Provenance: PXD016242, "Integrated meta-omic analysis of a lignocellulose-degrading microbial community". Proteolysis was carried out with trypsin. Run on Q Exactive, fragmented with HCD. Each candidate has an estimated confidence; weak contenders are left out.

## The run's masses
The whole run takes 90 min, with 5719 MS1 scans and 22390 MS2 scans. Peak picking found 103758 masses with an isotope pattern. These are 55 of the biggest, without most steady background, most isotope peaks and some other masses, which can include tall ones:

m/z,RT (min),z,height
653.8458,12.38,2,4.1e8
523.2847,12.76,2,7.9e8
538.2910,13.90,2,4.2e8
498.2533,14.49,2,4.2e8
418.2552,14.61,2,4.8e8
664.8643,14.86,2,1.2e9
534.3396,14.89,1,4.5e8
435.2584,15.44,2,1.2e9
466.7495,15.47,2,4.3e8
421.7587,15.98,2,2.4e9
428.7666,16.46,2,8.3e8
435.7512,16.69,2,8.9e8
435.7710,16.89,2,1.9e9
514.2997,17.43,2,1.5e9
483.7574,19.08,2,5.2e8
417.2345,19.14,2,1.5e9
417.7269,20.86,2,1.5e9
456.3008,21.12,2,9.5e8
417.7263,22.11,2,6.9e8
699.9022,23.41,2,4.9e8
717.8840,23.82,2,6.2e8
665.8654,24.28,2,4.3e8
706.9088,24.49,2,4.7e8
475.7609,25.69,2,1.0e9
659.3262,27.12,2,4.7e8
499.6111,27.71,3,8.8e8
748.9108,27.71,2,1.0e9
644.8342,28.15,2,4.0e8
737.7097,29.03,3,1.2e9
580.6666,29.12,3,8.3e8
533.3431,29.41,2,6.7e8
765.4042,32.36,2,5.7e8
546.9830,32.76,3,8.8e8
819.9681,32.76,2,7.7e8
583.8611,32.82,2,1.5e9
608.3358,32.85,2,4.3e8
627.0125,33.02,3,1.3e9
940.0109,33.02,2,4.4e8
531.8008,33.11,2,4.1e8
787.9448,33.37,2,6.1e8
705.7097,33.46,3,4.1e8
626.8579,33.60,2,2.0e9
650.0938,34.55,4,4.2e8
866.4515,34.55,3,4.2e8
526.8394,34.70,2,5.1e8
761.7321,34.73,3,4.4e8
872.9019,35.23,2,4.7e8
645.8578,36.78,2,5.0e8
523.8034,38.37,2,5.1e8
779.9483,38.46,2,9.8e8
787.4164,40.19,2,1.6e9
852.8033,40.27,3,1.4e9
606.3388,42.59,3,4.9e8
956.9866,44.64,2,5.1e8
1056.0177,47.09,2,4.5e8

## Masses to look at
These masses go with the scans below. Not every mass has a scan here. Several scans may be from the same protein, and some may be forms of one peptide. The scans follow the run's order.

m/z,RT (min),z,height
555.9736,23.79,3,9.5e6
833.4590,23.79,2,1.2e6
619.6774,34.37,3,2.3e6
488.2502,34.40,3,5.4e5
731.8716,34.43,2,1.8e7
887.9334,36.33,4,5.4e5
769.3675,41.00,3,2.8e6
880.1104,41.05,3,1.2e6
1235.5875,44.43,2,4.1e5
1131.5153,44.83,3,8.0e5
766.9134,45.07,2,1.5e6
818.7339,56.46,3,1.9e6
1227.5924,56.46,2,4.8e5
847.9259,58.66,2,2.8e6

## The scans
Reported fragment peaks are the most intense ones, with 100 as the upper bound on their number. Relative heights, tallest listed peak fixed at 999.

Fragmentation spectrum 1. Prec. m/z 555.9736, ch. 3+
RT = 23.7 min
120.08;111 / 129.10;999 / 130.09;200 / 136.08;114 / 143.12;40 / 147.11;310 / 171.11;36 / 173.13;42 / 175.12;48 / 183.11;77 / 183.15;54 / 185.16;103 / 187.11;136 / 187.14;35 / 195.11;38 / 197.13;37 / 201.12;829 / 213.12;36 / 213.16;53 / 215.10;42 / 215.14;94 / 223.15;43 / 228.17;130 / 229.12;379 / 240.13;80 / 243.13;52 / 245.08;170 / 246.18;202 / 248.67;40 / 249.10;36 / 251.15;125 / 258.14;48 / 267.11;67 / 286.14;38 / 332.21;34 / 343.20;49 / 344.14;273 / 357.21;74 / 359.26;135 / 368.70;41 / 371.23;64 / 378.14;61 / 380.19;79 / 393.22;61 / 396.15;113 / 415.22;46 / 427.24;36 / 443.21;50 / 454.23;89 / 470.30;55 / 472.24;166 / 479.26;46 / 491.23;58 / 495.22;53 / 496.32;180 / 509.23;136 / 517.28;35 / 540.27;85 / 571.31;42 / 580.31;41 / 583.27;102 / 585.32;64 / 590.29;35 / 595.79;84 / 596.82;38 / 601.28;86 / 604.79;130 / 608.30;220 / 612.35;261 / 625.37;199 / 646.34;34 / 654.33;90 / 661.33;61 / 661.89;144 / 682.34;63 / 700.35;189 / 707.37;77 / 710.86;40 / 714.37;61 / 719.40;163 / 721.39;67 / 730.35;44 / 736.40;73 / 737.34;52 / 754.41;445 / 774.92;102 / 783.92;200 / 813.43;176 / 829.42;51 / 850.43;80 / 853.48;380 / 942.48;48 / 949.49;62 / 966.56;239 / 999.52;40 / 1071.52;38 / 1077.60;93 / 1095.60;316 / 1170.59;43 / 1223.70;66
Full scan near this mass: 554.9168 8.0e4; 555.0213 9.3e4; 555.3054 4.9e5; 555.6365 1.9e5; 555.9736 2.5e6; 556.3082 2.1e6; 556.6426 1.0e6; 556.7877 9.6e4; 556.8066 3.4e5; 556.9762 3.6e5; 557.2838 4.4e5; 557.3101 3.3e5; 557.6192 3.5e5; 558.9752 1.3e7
Possible sequences:
1. VEDVKEIVEEHLVK (prob. 99%)
Source protein: NADH dehydrogenase (Quinone) (Cthe_0341, A3DCA0, Acetivibrio thermocellus)
Ion assignments:
- 147.11: y1
- 246.18: y2
- 359.26: y3
- 496.32: y4
- 248.67: y4²⁺
- 625.37: y5
- 754.41: y6
- 853.48: y7
- 427.24: y7²⁺
- 966.56: y8
- 1095.60: y9
- 1223.70: y10
- 612.35: y10²⁺
- 661.89: y11²⁺
- 719.40: y12²⁺
- 783.92: y13²⁺
- 229.12: b2
- 344.14: b3
- 443.21: b4
- 571.31: b5
- 700.35: b6
- 813.43: b7
- 1170.59: b10
- 654.33: b11²⁺
- 710.86: b12²⁺
- 129.10: y1-H2O
- 130.09: y1-NH3
- 228.17: y2-H2O
- 736.40: y6-H2O
- 368.70: y6-H2O²⁺
- 1077.60: y9-H2O
- 774.92: y13-H2O²⁺
- 682.34: b6-H2O
- 201.12: a2
- 415.22: a4
- 185.16: IV-CO internal
- 187.11: DV-CO internal
- 213.16: IV internal
- 215.10: DV internal
- 215.14: EI-CO internal
- 223.15: HL-CO internal
- 240.13: KE-H2O internal
- 243.13: EI internal
- 245.08: ED internal
- 249.10: EH-H2O internal
- 251.15: HL internal
- 258.14: KE internal
- 267.11: EH internal
- 343.20: DVK internal
- 357.21: VKE internal
- 371.23: KEI internal
- 378.14: EEH-H2O internal
- 380.19: EHL internal
- 396.15: EEH internal
- 470.30: VKEI internal
- 472.24: EDVK internal
- 479.26: EHLV internal
- 495.22: VEEH internal
- 509.23: EEHL internal

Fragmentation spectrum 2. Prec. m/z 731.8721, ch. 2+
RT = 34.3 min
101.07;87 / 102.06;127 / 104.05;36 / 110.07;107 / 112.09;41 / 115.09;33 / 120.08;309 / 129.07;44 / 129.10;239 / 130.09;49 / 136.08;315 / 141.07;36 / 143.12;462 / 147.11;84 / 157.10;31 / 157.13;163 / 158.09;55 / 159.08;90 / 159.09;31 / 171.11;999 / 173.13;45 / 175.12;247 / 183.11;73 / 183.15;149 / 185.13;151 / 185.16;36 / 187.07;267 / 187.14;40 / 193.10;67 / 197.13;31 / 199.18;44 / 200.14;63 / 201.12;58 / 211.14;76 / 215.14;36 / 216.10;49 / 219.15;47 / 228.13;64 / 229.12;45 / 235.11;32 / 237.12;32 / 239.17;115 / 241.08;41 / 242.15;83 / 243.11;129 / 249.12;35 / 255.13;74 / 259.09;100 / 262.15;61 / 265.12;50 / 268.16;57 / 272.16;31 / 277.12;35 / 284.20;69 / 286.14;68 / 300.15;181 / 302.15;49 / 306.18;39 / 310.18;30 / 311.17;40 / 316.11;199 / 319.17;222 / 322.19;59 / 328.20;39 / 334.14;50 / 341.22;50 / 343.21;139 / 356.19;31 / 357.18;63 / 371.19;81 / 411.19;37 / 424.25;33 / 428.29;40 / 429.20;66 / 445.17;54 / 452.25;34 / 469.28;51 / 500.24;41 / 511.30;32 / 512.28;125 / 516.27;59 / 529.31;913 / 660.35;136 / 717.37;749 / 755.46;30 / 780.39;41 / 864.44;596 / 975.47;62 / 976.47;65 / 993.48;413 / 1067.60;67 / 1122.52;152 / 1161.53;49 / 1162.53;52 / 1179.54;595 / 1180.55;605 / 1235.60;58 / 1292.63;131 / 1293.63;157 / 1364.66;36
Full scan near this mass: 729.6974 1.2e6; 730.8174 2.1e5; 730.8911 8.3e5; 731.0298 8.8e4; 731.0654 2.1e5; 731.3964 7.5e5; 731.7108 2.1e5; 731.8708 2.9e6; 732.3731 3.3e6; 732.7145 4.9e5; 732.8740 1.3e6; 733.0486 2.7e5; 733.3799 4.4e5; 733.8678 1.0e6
Possible sequences:
1. VALGEEFGMPIGSR (prob. 99%)
Source protein: Hydrogenase, Fe-only (Cthe_0342, A3DCA1, Acetivibrio thermocellus)
Ion assignments:
- 175.12: y1
- 262.15: y2
- 319.17: y3
- 529.31: y5
- 660.35: y6
- 717.37: y7
- 864.44: y8
- 993.48: y9
- 1122.52: y10
- 1179.54: y11
- 1292.63: y12
- 171.11: b2
- 284.20: b3
- 341.22: b4
- 158.09: y1-NH3
- 302.15: y3-NH3
- 511.30: y5-H2O
- 512.28: y5-NH3
- 975.47: y9-H2O
- 1161.53: y11-H2O
- 452.25: b5-H2O
- 143.12: a2
- 157.13: AL-CO internal
- 159.08: GE-CO internal
- 183.15: PI-CO internal
- 185.13: AL internal
- 187.07: GE internal
- 211.14: PI internal
- 241.08: EE-H2O internal
- 242.15: ALG internal
- 249.12: EF-CO internal
- 259.09: EE internal
- 268.16: PIG internal
- 277.12: EF internal
- 300.15: LGE internal
- 316.11: GEE internal
- 334.14: EFG internal
- 371.19: ALGE internal
- 429.20: LGEE internal
- 102.06: immonium E
- 104.05: immonium M
- 112.09: immonium R-NH3
- 120.08: immonium F
- 976.47: y9-H2O iso1
- 1162.53: y11-H2O iso1
- 1180.55: y11 iso1
- 1293.63: y12 iso1

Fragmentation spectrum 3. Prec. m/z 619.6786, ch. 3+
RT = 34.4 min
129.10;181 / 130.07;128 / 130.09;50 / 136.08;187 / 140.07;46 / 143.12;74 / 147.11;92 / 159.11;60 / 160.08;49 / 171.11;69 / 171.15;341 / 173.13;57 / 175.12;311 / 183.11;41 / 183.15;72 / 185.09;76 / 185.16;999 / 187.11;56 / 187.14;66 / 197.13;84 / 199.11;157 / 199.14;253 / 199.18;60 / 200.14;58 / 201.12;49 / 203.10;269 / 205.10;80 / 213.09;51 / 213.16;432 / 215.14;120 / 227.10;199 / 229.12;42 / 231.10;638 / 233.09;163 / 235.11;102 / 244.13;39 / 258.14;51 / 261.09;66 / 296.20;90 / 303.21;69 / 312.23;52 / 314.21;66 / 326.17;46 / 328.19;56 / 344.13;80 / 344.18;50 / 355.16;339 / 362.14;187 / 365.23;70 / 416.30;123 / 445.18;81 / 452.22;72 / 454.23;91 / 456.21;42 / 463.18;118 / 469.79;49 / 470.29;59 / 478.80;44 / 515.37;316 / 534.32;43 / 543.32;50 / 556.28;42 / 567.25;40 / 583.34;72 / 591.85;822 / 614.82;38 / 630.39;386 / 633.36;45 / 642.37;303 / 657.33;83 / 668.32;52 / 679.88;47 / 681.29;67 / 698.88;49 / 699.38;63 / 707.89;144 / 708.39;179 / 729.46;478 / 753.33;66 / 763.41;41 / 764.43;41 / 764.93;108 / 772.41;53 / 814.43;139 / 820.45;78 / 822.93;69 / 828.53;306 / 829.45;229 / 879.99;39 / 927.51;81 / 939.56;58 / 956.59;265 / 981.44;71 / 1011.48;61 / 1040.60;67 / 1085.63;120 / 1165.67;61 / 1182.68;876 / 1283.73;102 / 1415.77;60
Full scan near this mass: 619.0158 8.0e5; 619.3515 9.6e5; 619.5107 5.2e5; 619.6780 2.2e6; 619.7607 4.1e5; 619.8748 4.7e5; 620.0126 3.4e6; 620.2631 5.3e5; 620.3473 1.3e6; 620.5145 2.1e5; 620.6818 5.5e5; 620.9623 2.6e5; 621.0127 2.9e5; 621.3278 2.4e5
Possible sequences:
1. VLTEMTPEQVVDVIKR (prob. 99%)
Source protein: NADH dehydrogenase (Quinone) (Cthe_0341, A3DCA0, Acetivibrio thermocellus)
Ion assignments:
- 175.12: y1
- 303.21: y2
- 416.30: y3
- 515.37: y4
- 630.39: y5
- 729.46: y6
- 365.23: y6²⁺
- 828.53: y7
- 956.59: y8
- 478.80: y8²⁺
- 1085.63: y9
- 543.32: y9²⁺
- 1182.68: y10
- 591.85: y10²⁺
- 1283.73: y11
- 642.37: y11²⁺
- 707.89: y12²⁺
- 772.41: y13²⁺
- 822.93: y14²⁺
- 213.16: b2
- 314.21: b3
- 200.14: y3-NH3²⁺
- 939.56: y8-NH3
- 469.79: y8-H2O²⁺
- 470.29: y8-NH3²⁺
- 534.32: y9-H2O²⁺
- 583.34: y10-NH3²⁺
- 633.36: y11-H2O²⁺
- 698.88: y12-H2O²⁺
- 699.38: y12-NH3²⁺
- 763.41: y13-H2O²⁺
- 296.20: b3-H2O
- 556.28: b5-H2O
- 657.33: b6-H2O
- 1011.48: b9-H2O
- 185.16: a2
- 171.11: TP-CO internal
- 171.15: VV-CO internal
- 187.14: LT-CO internal
- 197.13: LT-H2O internal
- 199.11: TP internal
- 199.14: VV internal
- 203.10: TE-CO internal
- 205.10: MT-CO internal
- 213.09: TE-H2O internal
- 215.14: LT internal
- 227.10: PE internal
- 231.10: TE internal
- 233.09: MT internal
- 261.09: EM internal
- 326.17: LTE-H2O internal
- 328.19: DVI internal
- 344.13: TEM-H2O internal
- 344.18: LTE internal
- 355.16: PEQ internal
- 362.14: TEM internal
- 454.23: PEQV internal
- 456.21: TPEQ internal
- 463.18: TEMT internal
- 708.39: y12²⁺ iso1

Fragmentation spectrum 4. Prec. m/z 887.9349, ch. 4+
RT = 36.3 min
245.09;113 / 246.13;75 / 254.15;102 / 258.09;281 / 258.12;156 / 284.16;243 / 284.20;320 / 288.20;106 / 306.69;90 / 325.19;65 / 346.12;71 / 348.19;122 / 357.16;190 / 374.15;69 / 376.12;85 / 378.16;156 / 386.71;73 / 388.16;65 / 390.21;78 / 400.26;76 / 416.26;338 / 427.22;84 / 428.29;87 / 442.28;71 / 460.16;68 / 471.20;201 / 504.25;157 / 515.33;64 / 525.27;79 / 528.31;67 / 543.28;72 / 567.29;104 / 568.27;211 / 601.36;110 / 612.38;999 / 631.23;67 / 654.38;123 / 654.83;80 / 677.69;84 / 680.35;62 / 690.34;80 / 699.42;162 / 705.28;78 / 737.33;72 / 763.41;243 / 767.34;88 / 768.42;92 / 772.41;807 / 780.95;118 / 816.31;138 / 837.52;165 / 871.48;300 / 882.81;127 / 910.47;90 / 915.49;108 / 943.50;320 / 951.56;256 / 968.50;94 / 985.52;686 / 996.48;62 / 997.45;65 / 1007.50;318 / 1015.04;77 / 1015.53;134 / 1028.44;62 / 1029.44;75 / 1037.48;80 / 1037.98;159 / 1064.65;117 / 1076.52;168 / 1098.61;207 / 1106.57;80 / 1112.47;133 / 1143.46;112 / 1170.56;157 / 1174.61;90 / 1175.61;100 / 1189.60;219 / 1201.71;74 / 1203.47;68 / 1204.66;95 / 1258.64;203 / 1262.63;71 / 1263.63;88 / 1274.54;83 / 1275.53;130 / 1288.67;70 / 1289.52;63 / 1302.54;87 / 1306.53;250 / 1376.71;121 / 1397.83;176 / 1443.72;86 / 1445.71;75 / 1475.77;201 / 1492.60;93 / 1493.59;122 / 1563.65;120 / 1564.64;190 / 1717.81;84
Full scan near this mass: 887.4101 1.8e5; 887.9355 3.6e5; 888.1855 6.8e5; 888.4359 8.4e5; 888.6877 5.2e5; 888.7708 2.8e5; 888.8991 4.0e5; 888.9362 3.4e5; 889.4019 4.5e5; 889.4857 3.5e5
Possible sequences:
1. TTVSTAFNKPLSEVPC[Carbamidomethyl]VNC[Carbamidomethyl]GQC[Carbamidomethyl]INVC[Carbamidomethyl]PVGALR (prob. 90%)
Source protein: Hydrogenase, Fe-only (Cthe_0342, A3DCA1, Acetivibrio thermocellus)
Ion assignments:
- 288.20: y2
- 416.26: y4
- 515.33: y5
- 612.38: y6
- 306.69: y6²⁺
- 772.41: y7
- 386.71: y7²⁺
- 871.48: y8
- 985.52: y9
- 1098.61: y10
- 1258.64: y11
- 1443.72: y13
- 1717.81: y15
- 1037.48: y18²⁺
- 1376.71: b13
- 1475.77: b14
- 968.50: y9-NH3
- 284.16: b3-H2O
- 543.28: b6-H2O
- 690.34: b7-H2O
- 254.15: PVG internal
- 325.19: PVGA internal
- 346.12: C[Carbamidomethyl]GQ internal
- 357.16: VPC[Carbamidomethyl] internal
- 374.15: C[Carbamidomethyl]VN internal
- 388.16: C[Carbamidomethyl]IN internal
- 427.22: PLSE internal
- 460.16: NC[Carbamidomethyl]GQ internal
- 471.20: PC[Carbamidomethyl]VN internal
- 631.23: PC[Carbamidomethyl]VNC[Carbamidomethyl] internal
- 1037.98: y18²⁺ iso1

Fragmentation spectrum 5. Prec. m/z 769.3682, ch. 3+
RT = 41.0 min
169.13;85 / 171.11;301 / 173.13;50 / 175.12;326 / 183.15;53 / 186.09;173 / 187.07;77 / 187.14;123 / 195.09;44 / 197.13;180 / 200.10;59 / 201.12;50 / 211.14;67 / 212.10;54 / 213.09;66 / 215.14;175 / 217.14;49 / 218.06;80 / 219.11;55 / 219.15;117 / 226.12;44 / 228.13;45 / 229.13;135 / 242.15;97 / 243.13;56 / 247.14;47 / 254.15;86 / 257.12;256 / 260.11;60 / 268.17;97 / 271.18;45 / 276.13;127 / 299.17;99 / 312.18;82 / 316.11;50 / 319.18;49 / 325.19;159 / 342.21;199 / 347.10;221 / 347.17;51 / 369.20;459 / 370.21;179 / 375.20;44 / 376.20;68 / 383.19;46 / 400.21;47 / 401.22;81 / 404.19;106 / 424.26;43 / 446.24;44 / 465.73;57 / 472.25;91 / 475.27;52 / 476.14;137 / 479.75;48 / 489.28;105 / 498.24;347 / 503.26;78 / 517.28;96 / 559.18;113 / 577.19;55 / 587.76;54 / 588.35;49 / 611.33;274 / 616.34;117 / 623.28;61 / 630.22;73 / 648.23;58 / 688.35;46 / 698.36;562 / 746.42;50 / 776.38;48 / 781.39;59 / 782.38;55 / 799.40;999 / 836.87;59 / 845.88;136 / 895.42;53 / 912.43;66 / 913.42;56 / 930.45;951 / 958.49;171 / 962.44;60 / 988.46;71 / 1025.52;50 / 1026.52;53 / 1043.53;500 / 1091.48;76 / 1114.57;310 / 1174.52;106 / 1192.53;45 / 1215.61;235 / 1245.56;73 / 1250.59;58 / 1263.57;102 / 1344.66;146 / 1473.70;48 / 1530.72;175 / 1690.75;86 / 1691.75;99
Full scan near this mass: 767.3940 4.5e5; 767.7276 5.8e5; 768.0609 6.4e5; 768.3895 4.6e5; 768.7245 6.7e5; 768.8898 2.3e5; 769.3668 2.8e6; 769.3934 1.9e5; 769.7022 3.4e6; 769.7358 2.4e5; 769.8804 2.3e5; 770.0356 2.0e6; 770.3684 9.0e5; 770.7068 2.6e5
Possible sequences:
1. LGAGAFVC[Carbamidomethyl]GEETALMTSIEGHR (prob. 99%)
Source protein: NADH dehydrogenase (Quinone) (Cthe_0341, A3DCA0, Acetivibrio thermocellus)
Ion assignments:
- 175.12: y1
- 312.18: y2
- 369.20: y3
- 498.24: y4
- 611.33: y5
- 698.36: y6
- 799.40: y7
- 400.21: y7²⁺
- 930.45: y8
- 465.73: y8²⁺
- 1043.53: y9
- 1114.57: y10
- 1215.61: y11
- 1344.66: y12
- 1473.70: y13
- 1530.72: y14
- 1690.75: y15
- 845.88: y15²⁺
- 895.42: y16²⁺
- 171.11: b2
- 242.15: b3
- 299.17: b4
- 370.21: b5
- 517.28: b6
- 616.34: b7
- 776.38: b8
- 962.44: b10
- 1091.48: b11
- 1192.53: b12
- 1263.57: b13
- 781.39: y7-H2O
- 782.38: y7-NH3
- 912.43: y8-H2O
- 913.42: y8-NH3
- 1025.52: y9-H2O
- 836.87: y15-H2O²⁺
- 1174.52: b12-H2O
- 1245.56: b13-H2O
- 271.18: a4
- 342.21: a5
- 489.28: a6
- 588.35: a7
- 173.13: SI-CO internal
- 186.09: GAG internal
- 187.07: GE internal
- 195.09: GH internal
- 200.10: AGA internal
- 201.12: SI internal
- 215.14: IE-CO internal
- 218.06: C[Carbamidomethyl]G internal
- 219.11: AF internal
- 219.15: FV-CO internal
- 243.13: IE internal
- 247.14: FV internal
- 257.12: GAGA internal
- 260.11: VC[Carbamidomethyl] internal
- 276.13: GAF internal
- 316.11: GEE internal
- 347.10: C[Carbamidomethyl]GE internal
- 347.17: AGAF internal
- 375.20: GAFV internal
- 476.14: C[Carbamidomethyl]GEE internal
- 1026.52: y9-H2O iso1
- 1691.75: y15 iso1

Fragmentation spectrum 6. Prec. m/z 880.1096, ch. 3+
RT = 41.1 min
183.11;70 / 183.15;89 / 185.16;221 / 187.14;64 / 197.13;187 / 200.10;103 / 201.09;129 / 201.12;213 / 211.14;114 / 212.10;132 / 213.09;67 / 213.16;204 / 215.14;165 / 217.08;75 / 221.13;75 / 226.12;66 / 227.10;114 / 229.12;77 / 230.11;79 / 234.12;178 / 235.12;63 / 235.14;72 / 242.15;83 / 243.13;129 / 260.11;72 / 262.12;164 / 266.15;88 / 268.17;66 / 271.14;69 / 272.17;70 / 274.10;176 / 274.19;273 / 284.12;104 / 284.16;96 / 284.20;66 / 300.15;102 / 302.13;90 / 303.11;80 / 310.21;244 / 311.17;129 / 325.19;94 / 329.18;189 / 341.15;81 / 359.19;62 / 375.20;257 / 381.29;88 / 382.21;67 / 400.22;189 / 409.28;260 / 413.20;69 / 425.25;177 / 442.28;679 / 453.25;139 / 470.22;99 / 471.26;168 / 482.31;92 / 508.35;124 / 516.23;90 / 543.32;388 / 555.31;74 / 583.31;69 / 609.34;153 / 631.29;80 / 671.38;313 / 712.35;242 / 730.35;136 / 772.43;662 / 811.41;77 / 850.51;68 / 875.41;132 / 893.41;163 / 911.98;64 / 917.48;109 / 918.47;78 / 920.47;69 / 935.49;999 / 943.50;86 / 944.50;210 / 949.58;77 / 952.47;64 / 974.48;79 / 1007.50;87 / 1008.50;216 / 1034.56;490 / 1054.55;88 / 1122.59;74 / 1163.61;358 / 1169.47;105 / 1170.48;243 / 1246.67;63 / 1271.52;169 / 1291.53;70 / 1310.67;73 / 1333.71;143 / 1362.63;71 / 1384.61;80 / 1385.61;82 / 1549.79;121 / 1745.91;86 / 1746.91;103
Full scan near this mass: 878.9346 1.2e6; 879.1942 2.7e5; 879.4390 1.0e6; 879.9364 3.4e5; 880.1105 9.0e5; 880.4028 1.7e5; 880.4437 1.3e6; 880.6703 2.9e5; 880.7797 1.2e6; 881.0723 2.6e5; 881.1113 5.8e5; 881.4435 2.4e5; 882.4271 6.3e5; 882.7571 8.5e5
Possible sequences:
1. SLQAAC[Carbamidomethyl]VYPVSEGLEVYTQTPAVR (prob. 99%)
Source protein: Hydrogenase, Fe-only (Cthe_0342, A3DCA1, Acetivibrio thermocellus)
Ion assignments:
- 274.19: y2
- 442.28: y4
- 543.32: y5
- 671.38: y6
- 772.43: y7
- 935.49: y8
- 1034.56: y9
- 1163.61: y10
- 1333.71: y12
- 1549.79: y14
- 1745.91: y16
- 201.12: b2
- 329.18: b3
- 400.22: b4
- 471.26: b5
- 631.29: b6
- 730.35: b7
- 893.41: b8
- 1362.63: b13
- 425.25: y4-NH3
- 917.48: y8-H2O
- 918.47: y8-NH3
- 183.11: b2-H2O
- 311.17: b3-H2O
- 382.21: b4-H2O
- 453.25: b5-H2O
- 712.35: b7-H2O
- 875.41: b8-H2O
- 197.13: PV internal
- 200.10: QA internal
- 212.10: TQ-H2O internal
- 215.14: LE-CO internal
- 217.08: SE internal
- 229.12: EV internal
- 230.11: TQ internal
- 242.15: LQ internal
- 243.13: LE internal
- 260.11: C[Carbamidomethyl]V internal
- 266.15: PVS-H2O internal
- 268.17: PAV internal
- 271.14: QAA internal
- 274.10: SEG internal
- 284.16: PVS internal
- 300.15: EGL internal
- 303.11: AAC[Carbamidomethyl] internal
- 413.20: PVSE internal
- 470.22: PVSEG internal
- 583.31: PVSEGL internal
- 1746.91: y16 iso1

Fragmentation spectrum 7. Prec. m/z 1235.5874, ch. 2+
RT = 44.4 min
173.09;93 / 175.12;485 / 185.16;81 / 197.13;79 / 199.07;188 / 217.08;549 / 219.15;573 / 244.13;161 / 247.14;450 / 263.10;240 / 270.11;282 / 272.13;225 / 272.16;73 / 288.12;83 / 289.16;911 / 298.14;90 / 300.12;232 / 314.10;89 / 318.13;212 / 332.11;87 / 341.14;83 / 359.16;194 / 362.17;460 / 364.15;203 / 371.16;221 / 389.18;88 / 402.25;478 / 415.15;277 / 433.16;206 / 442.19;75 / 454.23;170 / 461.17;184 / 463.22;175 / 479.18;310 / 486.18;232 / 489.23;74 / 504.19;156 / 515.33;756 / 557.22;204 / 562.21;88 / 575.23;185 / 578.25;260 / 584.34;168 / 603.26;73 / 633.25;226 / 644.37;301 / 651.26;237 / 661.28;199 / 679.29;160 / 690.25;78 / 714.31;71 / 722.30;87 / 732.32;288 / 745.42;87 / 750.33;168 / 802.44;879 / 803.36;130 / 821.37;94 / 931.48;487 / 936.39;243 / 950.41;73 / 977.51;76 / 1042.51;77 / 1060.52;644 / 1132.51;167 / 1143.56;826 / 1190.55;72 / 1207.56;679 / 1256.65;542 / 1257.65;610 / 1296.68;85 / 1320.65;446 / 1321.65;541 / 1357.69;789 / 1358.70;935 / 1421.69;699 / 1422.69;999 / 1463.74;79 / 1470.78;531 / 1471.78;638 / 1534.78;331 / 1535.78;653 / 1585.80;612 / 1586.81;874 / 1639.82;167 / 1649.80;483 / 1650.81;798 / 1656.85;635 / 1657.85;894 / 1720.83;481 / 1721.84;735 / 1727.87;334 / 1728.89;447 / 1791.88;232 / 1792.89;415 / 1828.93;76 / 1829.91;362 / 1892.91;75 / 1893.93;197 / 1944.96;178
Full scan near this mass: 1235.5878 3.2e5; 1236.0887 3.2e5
Possible sequences:
1. VFDTDTAADLTIM[Oxidation]EEGTELINR (prob. 99%)
Source protein: Hydrogenase, Fe-only (Cthe_0342, A3DCA1, Acetivibrio thermocellus)
Ion assignments:
- 175.12: y1
- 289.16: y2
- 402.25: y3
- 515.33: y4
- 644.37: y5
- 745.42: y6
- 802.44: y7
- 931.48: y8
- 1060.52: y9
- 1207.56: y10
- 1320.65: y11
- 1421.69: y12
- 1534.78: y13
- 1649.80: y14
- 1720.83: y15
- 1791.88: y16
- 1892.91: y17
- 247.14: b2
- 362.17: b3
- 463.22: b4
- 578.25: b5
- 679.29: b6
- 750.33: b7
- 821.37: b8
- 936.39: b9
- 272.13: y2-NH3
- 1042.51: y9-H2O
- 1143.56: y10-CH4SO
- 1256.65: y11-CH4SO
- 1357.69: y12-CH4SO
- 1470.78: y13-CH4SO
- 1585.80: y14-CH4SO
- 1656.85: y15-CH4SO
- 1828.93: y17-CH4SO
- 661.28: b6-H2O
- 732.32: b7-H2O
- 803.36: b8-H2O
- 1132.51: b11-H2O
- 219.15: a2
- 244.13: TAA internal
- 270.11: DTA-H2O internal
- 288.12: DTA internal
- 300.12: TDT-H2O internal
- 314.10: DTD-H2O internal
- 318.13: TDT internal
- 332.11: DTD internal
- 359.16: DTAA internal
- 364.15: FDT internal
- 433.16: DTDT internal
- 479.18: FDTD internal
- 1257.65: y11-CH4SO iso1
- 1321.65: y11 iso1
- 1358.70: y12-CH4SO iso1
- 1422.69: y12 iso1
- 1471.78: y13-CH4SO iso1
- 1586.81: y14-CH4SO iso1
- 1650.81: y14 iso1
- 1657.85: y15-CH4SO iso1
- 1721.84: y15 iso1
- 1792.89: y16 iso1

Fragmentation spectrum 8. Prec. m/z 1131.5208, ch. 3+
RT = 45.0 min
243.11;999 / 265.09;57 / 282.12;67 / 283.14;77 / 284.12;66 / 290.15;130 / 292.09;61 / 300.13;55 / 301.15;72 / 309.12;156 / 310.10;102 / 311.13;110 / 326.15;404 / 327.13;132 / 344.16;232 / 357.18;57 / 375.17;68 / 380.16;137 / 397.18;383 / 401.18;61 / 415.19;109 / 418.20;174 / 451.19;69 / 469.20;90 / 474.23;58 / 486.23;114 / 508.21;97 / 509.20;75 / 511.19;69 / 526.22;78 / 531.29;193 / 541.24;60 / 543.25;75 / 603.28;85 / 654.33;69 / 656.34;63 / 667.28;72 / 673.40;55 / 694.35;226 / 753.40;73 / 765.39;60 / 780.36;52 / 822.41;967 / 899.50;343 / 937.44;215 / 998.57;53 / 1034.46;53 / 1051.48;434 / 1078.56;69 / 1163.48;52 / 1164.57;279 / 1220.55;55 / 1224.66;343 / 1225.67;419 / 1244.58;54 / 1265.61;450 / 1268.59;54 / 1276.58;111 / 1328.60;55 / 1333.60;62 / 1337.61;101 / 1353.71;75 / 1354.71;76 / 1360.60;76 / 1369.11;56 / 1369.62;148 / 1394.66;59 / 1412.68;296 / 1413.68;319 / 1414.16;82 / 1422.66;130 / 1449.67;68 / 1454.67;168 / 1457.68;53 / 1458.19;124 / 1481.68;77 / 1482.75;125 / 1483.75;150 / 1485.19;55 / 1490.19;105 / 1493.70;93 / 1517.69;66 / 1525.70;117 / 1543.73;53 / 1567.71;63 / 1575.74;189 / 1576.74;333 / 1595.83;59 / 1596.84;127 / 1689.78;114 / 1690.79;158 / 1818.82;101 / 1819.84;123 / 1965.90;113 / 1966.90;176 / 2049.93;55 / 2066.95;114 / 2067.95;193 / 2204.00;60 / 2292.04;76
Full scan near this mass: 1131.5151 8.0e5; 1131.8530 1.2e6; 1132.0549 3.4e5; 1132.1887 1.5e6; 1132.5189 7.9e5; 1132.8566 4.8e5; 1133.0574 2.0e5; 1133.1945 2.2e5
Possible sequences: no peptide assigned

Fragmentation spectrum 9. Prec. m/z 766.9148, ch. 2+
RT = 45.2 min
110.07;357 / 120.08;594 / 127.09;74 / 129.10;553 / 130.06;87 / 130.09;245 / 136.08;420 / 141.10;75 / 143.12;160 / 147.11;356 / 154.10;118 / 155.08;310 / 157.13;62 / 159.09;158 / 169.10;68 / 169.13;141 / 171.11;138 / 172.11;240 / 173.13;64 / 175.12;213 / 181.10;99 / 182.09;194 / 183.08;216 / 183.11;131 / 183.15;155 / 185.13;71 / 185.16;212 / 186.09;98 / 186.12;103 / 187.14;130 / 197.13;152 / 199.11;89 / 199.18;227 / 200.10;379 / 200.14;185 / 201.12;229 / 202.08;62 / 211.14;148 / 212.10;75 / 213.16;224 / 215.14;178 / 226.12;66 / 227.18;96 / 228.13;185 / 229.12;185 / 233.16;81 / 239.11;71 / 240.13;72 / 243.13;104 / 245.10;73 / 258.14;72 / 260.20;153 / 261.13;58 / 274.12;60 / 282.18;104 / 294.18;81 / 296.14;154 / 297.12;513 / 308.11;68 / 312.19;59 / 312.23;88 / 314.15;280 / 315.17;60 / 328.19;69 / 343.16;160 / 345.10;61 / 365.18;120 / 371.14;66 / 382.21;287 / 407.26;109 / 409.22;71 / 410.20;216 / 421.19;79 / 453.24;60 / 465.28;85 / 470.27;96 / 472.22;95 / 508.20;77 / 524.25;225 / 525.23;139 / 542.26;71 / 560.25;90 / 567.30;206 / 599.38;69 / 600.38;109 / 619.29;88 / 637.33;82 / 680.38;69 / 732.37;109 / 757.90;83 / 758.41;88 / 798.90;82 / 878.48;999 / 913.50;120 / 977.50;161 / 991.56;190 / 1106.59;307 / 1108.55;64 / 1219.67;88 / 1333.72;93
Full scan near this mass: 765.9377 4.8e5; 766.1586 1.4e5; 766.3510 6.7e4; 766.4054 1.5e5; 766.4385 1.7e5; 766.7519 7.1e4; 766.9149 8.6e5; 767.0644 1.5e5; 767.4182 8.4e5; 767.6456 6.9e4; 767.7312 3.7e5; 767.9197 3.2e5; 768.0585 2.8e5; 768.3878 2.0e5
Possible sequences:
1. QANIDIPTLC[Carbamidomethyl]FLK (prob. 99%)
Source protein: Hydrogenase, Fe-only (Cthe_0342, A3DCA1, Acetivibrio thermocellus)
Ion assignments:
- 147.11: y1
- 260.20: y2
- 407.26: y3
- 567.30: y4
- 680.38: y5
- 878.48: y7
- 991.56: y8
- 1106.59: y9
- 1219.67: y10
- 1333.72: y11
- 200.10: b2
- 314.15: b3
- 542.26: b5
- 129.10: y1-H2O
- 130.09: y1-NH3
- 382.21: y6-H2O²⁺
- 182.09: b2-H2O
- 183.08: b2-NH3
- 296.14: b3-H2O
- 297.12: b3-NH3
- 409.22: b4-H2O
- 410.20: b4-NH3
- 524.25: b5-H2O
- 525.23: b5-NH3
- 637.33: b6-H2O
- 1108.55: b10-H2O
- 172.11: a2
- 757.90: p-H2O²⁺
- 171.11: PT-CO internal
- 181.10: PT-H2O internal
- 183.15: IP-CO internal
- 186.09: AN internal
- 187.14: TL-CO internal
- 197.13: TL-H2O internal
- 199.11: PT internal
- 200.14: NI-CO internal
- 201.12: ID-CO internal
- 211.14: IP internal
- 215.14: TL internal
- 228.13: NI internal
- 229.12: ID internal
- 274.12: LC[Carbamidomethyl] internal
- 294.18: IPT-H2O internal
- 308.11: C[Carbamidomethyl]F internal
- 312.19: IPT internal
- 343.16: NID internal
- 421.19: LC[Carbamidomethyl]F internal
- 472.22: PTLC[Carbamidomethyl] internal
- 619.29: PTLC[Carbamidomethyl]F internal
- 732.37: PTLC[Carbamidomethyl]FL internal
- 120.08: immonium F
- 758.41: p-H2O²⁺ iso1

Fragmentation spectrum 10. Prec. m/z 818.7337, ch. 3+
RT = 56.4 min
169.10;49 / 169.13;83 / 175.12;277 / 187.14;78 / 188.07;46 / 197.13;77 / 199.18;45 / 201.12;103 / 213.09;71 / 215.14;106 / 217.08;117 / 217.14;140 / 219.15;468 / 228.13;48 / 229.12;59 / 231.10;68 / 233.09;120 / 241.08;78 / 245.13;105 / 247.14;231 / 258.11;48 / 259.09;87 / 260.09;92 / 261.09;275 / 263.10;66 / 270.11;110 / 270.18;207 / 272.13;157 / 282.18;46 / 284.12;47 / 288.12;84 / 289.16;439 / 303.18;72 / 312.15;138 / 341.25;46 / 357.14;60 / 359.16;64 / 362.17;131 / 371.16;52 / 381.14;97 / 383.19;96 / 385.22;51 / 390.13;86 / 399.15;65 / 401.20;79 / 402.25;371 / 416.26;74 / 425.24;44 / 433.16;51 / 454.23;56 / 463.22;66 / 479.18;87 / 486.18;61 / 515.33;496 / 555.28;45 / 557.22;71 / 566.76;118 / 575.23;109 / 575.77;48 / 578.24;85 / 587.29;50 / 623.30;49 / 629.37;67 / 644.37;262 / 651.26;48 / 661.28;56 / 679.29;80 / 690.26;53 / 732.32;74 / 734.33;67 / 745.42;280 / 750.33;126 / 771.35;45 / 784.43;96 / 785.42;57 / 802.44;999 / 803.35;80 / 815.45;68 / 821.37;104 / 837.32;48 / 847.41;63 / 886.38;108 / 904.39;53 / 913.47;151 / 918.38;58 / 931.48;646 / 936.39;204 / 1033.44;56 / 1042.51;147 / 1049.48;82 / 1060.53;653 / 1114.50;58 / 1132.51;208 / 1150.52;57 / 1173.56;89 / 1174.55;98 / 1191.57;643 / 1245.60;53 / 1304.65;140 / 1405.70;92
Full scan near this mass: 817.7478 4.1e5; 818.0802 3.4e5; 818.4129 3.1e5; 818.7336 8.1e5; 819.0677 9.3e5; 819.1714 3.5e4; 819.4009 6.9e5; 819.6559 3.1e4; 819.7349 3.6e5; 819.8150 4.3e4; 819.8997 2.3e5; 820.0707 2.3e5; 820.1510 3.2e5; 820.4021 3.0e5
Against scan 7, the neutral mass is about 15.98 Da lighter. Recurring here: that scan's y2, y3, y4, y5, y6, y7, y8 and y9. Shifted by that mass: scan 7's y10 to 1191.57, y11 to 1304.65, y12 to 1405.70.
Possible sequences:
1. VFDTDTAADLTIMEEGTELINR (prob. 90%)
Source protein: Hydrogenase, Fe-only (Cthe_0342, A3DCA1, Acetivibrio thermocellus)
Ion assignments:
- 175.12: y1
- 289.16: y2
- 402.25: y3
- 515.33: y4
- 644.37: y5
- 745.42: y6
- 802.44: y7
- 931.48: y8
- 1060.53: y9
- 1191.57: y10
- 1304.65: y11
- 1405.70: y12
- 247.14: b2
- 362.17: b3
- 463.22: b4
- 578.24: b5
- 679.29: b6
- 750.33: b7
- 821.37: b8
- 936.39: b9
- 1049.48: b10
- 1150.52: b11
- 272.13: y2-NH3
- 385.22: y3-NH3
- 784.43: y7-H2O
- 785.42: y7-NH3
- 913.47: y8-H2O
- 1042.51: y9-H2O
- 1173.56: y10-H2O
- 661.28: b6-H2O
- 732.32: b7-H2O
- 803.35: b8-H2O
- 918.38: b9-H2O
- 1132.51: b11-H2O
- 1245.60: b12-H2O
- 219.15: a2
- 187.14: LT-CO internal
- 197.13: LT-H2O internal
- 201.12: DL-CO internal
- 213.09: TE-H2O internal
- 215.14: LT internal
- 217.08: DT internal
- 217.14: IM-CO internal
- 228.13: IN internal
- 229.12: DL internal
- 231.10: TE internal
- 233.09: ME-CO internal
- 241.08: EE-H2O internal
- 245.13: IM internal
- 258.11: AAD internal
- 259.09: EE internal
- 261.09: ME internal
- 263.10: FD internal
- 270.11: DTA-H2O internal
- 288.12: DTA internal
- 359.16: DTAA internal
- 390.13: MEE internal
- 401.20: ADLT internal
- 433.16: DTDT internal
- 479.18: FDTD internal
- 1174.55: y10-H2O iso1
Likely interfering peptide: VGIVPGSDTGAFEM[Oxidation]LM[Oxidation]WNVLGAR (3+, m/z 818.07): b3 270.18, y3 303.18, y4 416.26, y6 629.37, y7 815.45

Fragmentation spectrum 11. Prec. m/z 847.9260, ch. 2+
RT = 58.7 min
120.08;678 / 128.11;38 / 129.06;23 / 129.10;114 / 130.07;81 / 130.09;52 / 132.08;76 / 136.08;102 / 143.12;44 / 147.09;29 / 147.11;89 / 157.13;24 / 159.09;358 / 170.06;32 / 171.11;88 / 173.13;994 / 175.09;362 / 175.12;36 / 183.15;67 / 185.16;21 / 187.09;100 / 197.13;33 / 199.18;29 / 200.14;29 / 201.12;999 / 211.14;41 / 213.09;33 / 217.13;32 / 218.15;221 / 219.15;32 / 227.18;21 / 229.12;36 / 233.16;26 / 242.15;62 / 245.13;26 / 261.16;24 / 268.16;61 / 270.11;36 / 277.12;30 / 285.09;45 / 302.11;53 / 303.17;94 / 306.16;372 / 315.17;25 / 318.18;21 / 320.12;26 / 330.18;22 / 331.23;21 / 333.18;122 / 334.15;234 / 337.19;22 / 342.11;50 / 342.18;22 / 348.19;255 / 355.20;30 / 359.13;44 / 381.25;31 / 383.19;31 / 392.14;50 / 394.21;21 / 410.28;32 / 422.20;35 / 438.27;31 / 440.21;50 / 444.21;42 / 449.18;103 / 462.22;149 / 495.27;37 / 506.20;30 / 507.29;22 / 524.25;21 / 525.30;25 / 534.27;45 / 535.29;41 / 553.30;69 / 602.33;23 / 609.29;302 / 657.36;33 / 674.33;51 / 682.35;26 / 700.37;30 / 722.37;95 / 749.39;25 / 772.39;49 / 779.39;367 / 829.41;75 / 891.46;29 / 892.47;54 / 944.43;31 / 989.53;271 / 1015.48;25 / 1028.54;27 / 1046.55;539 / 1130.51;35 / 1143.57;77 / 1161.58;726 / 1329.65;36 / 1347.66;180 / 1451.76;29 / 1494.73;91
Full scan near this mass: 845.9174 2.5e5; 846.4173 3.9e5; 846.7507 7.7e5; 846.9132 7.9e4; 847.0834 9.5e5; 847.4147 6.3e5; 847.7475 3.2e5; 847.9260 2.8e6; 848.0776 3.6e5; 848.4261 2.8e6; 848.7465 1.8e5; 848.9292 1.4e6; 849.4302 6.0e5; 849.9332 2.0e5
Possible sequences: no reliable match

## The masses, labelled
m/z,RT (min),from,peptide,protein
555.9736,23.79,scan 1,VEDVKEIVEEHLVK,NADH dehydrogenase (Quinone) (A3DCA0)
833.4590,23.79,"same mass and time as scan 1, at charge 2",VEDVKEIVEEHLVK,NADH dehydrogenase (Quinone) (A3DCA0)
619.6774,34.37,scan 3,VLTEMTPEQVVDVIKR,NADH dehydrogenase (Quinone) (A3DCA0)
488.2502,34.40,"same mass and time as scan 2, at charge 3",VALGEEFGMPIGSR,"Hydrogenase, Fe-only (A3DCA1)"
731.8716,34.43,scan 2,VALGEEFGMPIGSR,"Hydrogenase, Fe-only (A3DCA1)"
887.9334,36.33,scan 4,TTVSTAFNKPLSEVPC[Carbamidomethyl]VNC[Carbamidomethyl]GQC[Carbamidomethyl]INVC[Carbamidomethyl]PVGALR,"Hydrogenase, Fe-only (A3DCA1)"
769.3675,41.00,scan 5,LGAGAFVC[Carbamidomethyl]GEETALMTSIEGHR,NADH dehydrogenase (Quinone) (A3DCA0)
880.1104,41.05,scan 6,SLQAAC[Carbamidomethyl]VYPVSEGLEVYTQTPAVR,"Hydrogenase, Fe-only (A3DCA1)"
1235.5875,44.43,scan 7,VFDTDTAADLTIM[Oxidation]EEGTELINR,"Hydrogenase, Fe-only (A3DCA1)"
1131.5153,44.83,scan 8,unassigned,-
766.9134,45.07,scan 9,QANIDIPTLC[Carbamidomethyl]FLK,"Hydrogenase, Fe-only (A3DCA1)"
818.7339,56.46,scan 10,VFDTDTAADLTIMEEGTELINR,"Hydrogenase, Fe-only (A3DCA1)"
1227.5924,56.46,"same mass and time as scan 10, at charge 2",VFDTDTAADLTIMEEGTELINR,"Hydrogenase, Fe-only (A3DCA1)"
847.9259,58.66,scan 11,unassigned,-

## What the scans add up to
- Scans 1, 3 and 5: 3 peptides of NADH dehydrogenase (Quinone) (Cthe_0341, A3DCA0, Acetivibrio thermocellus). These scans cover residues 72-85, 145-160 and 276-297 of its 597 residues.
- Scans 2, 4, 6, 7, 9 and 10: 5 peptides of Hydrogenase, Fe-only (Cthe_0342, A3DCA1, Acetivibrio thermocellus). These scans cover residues 27-39, 59-82, 176-207, 236-249 and 266-287 of its 582 residues.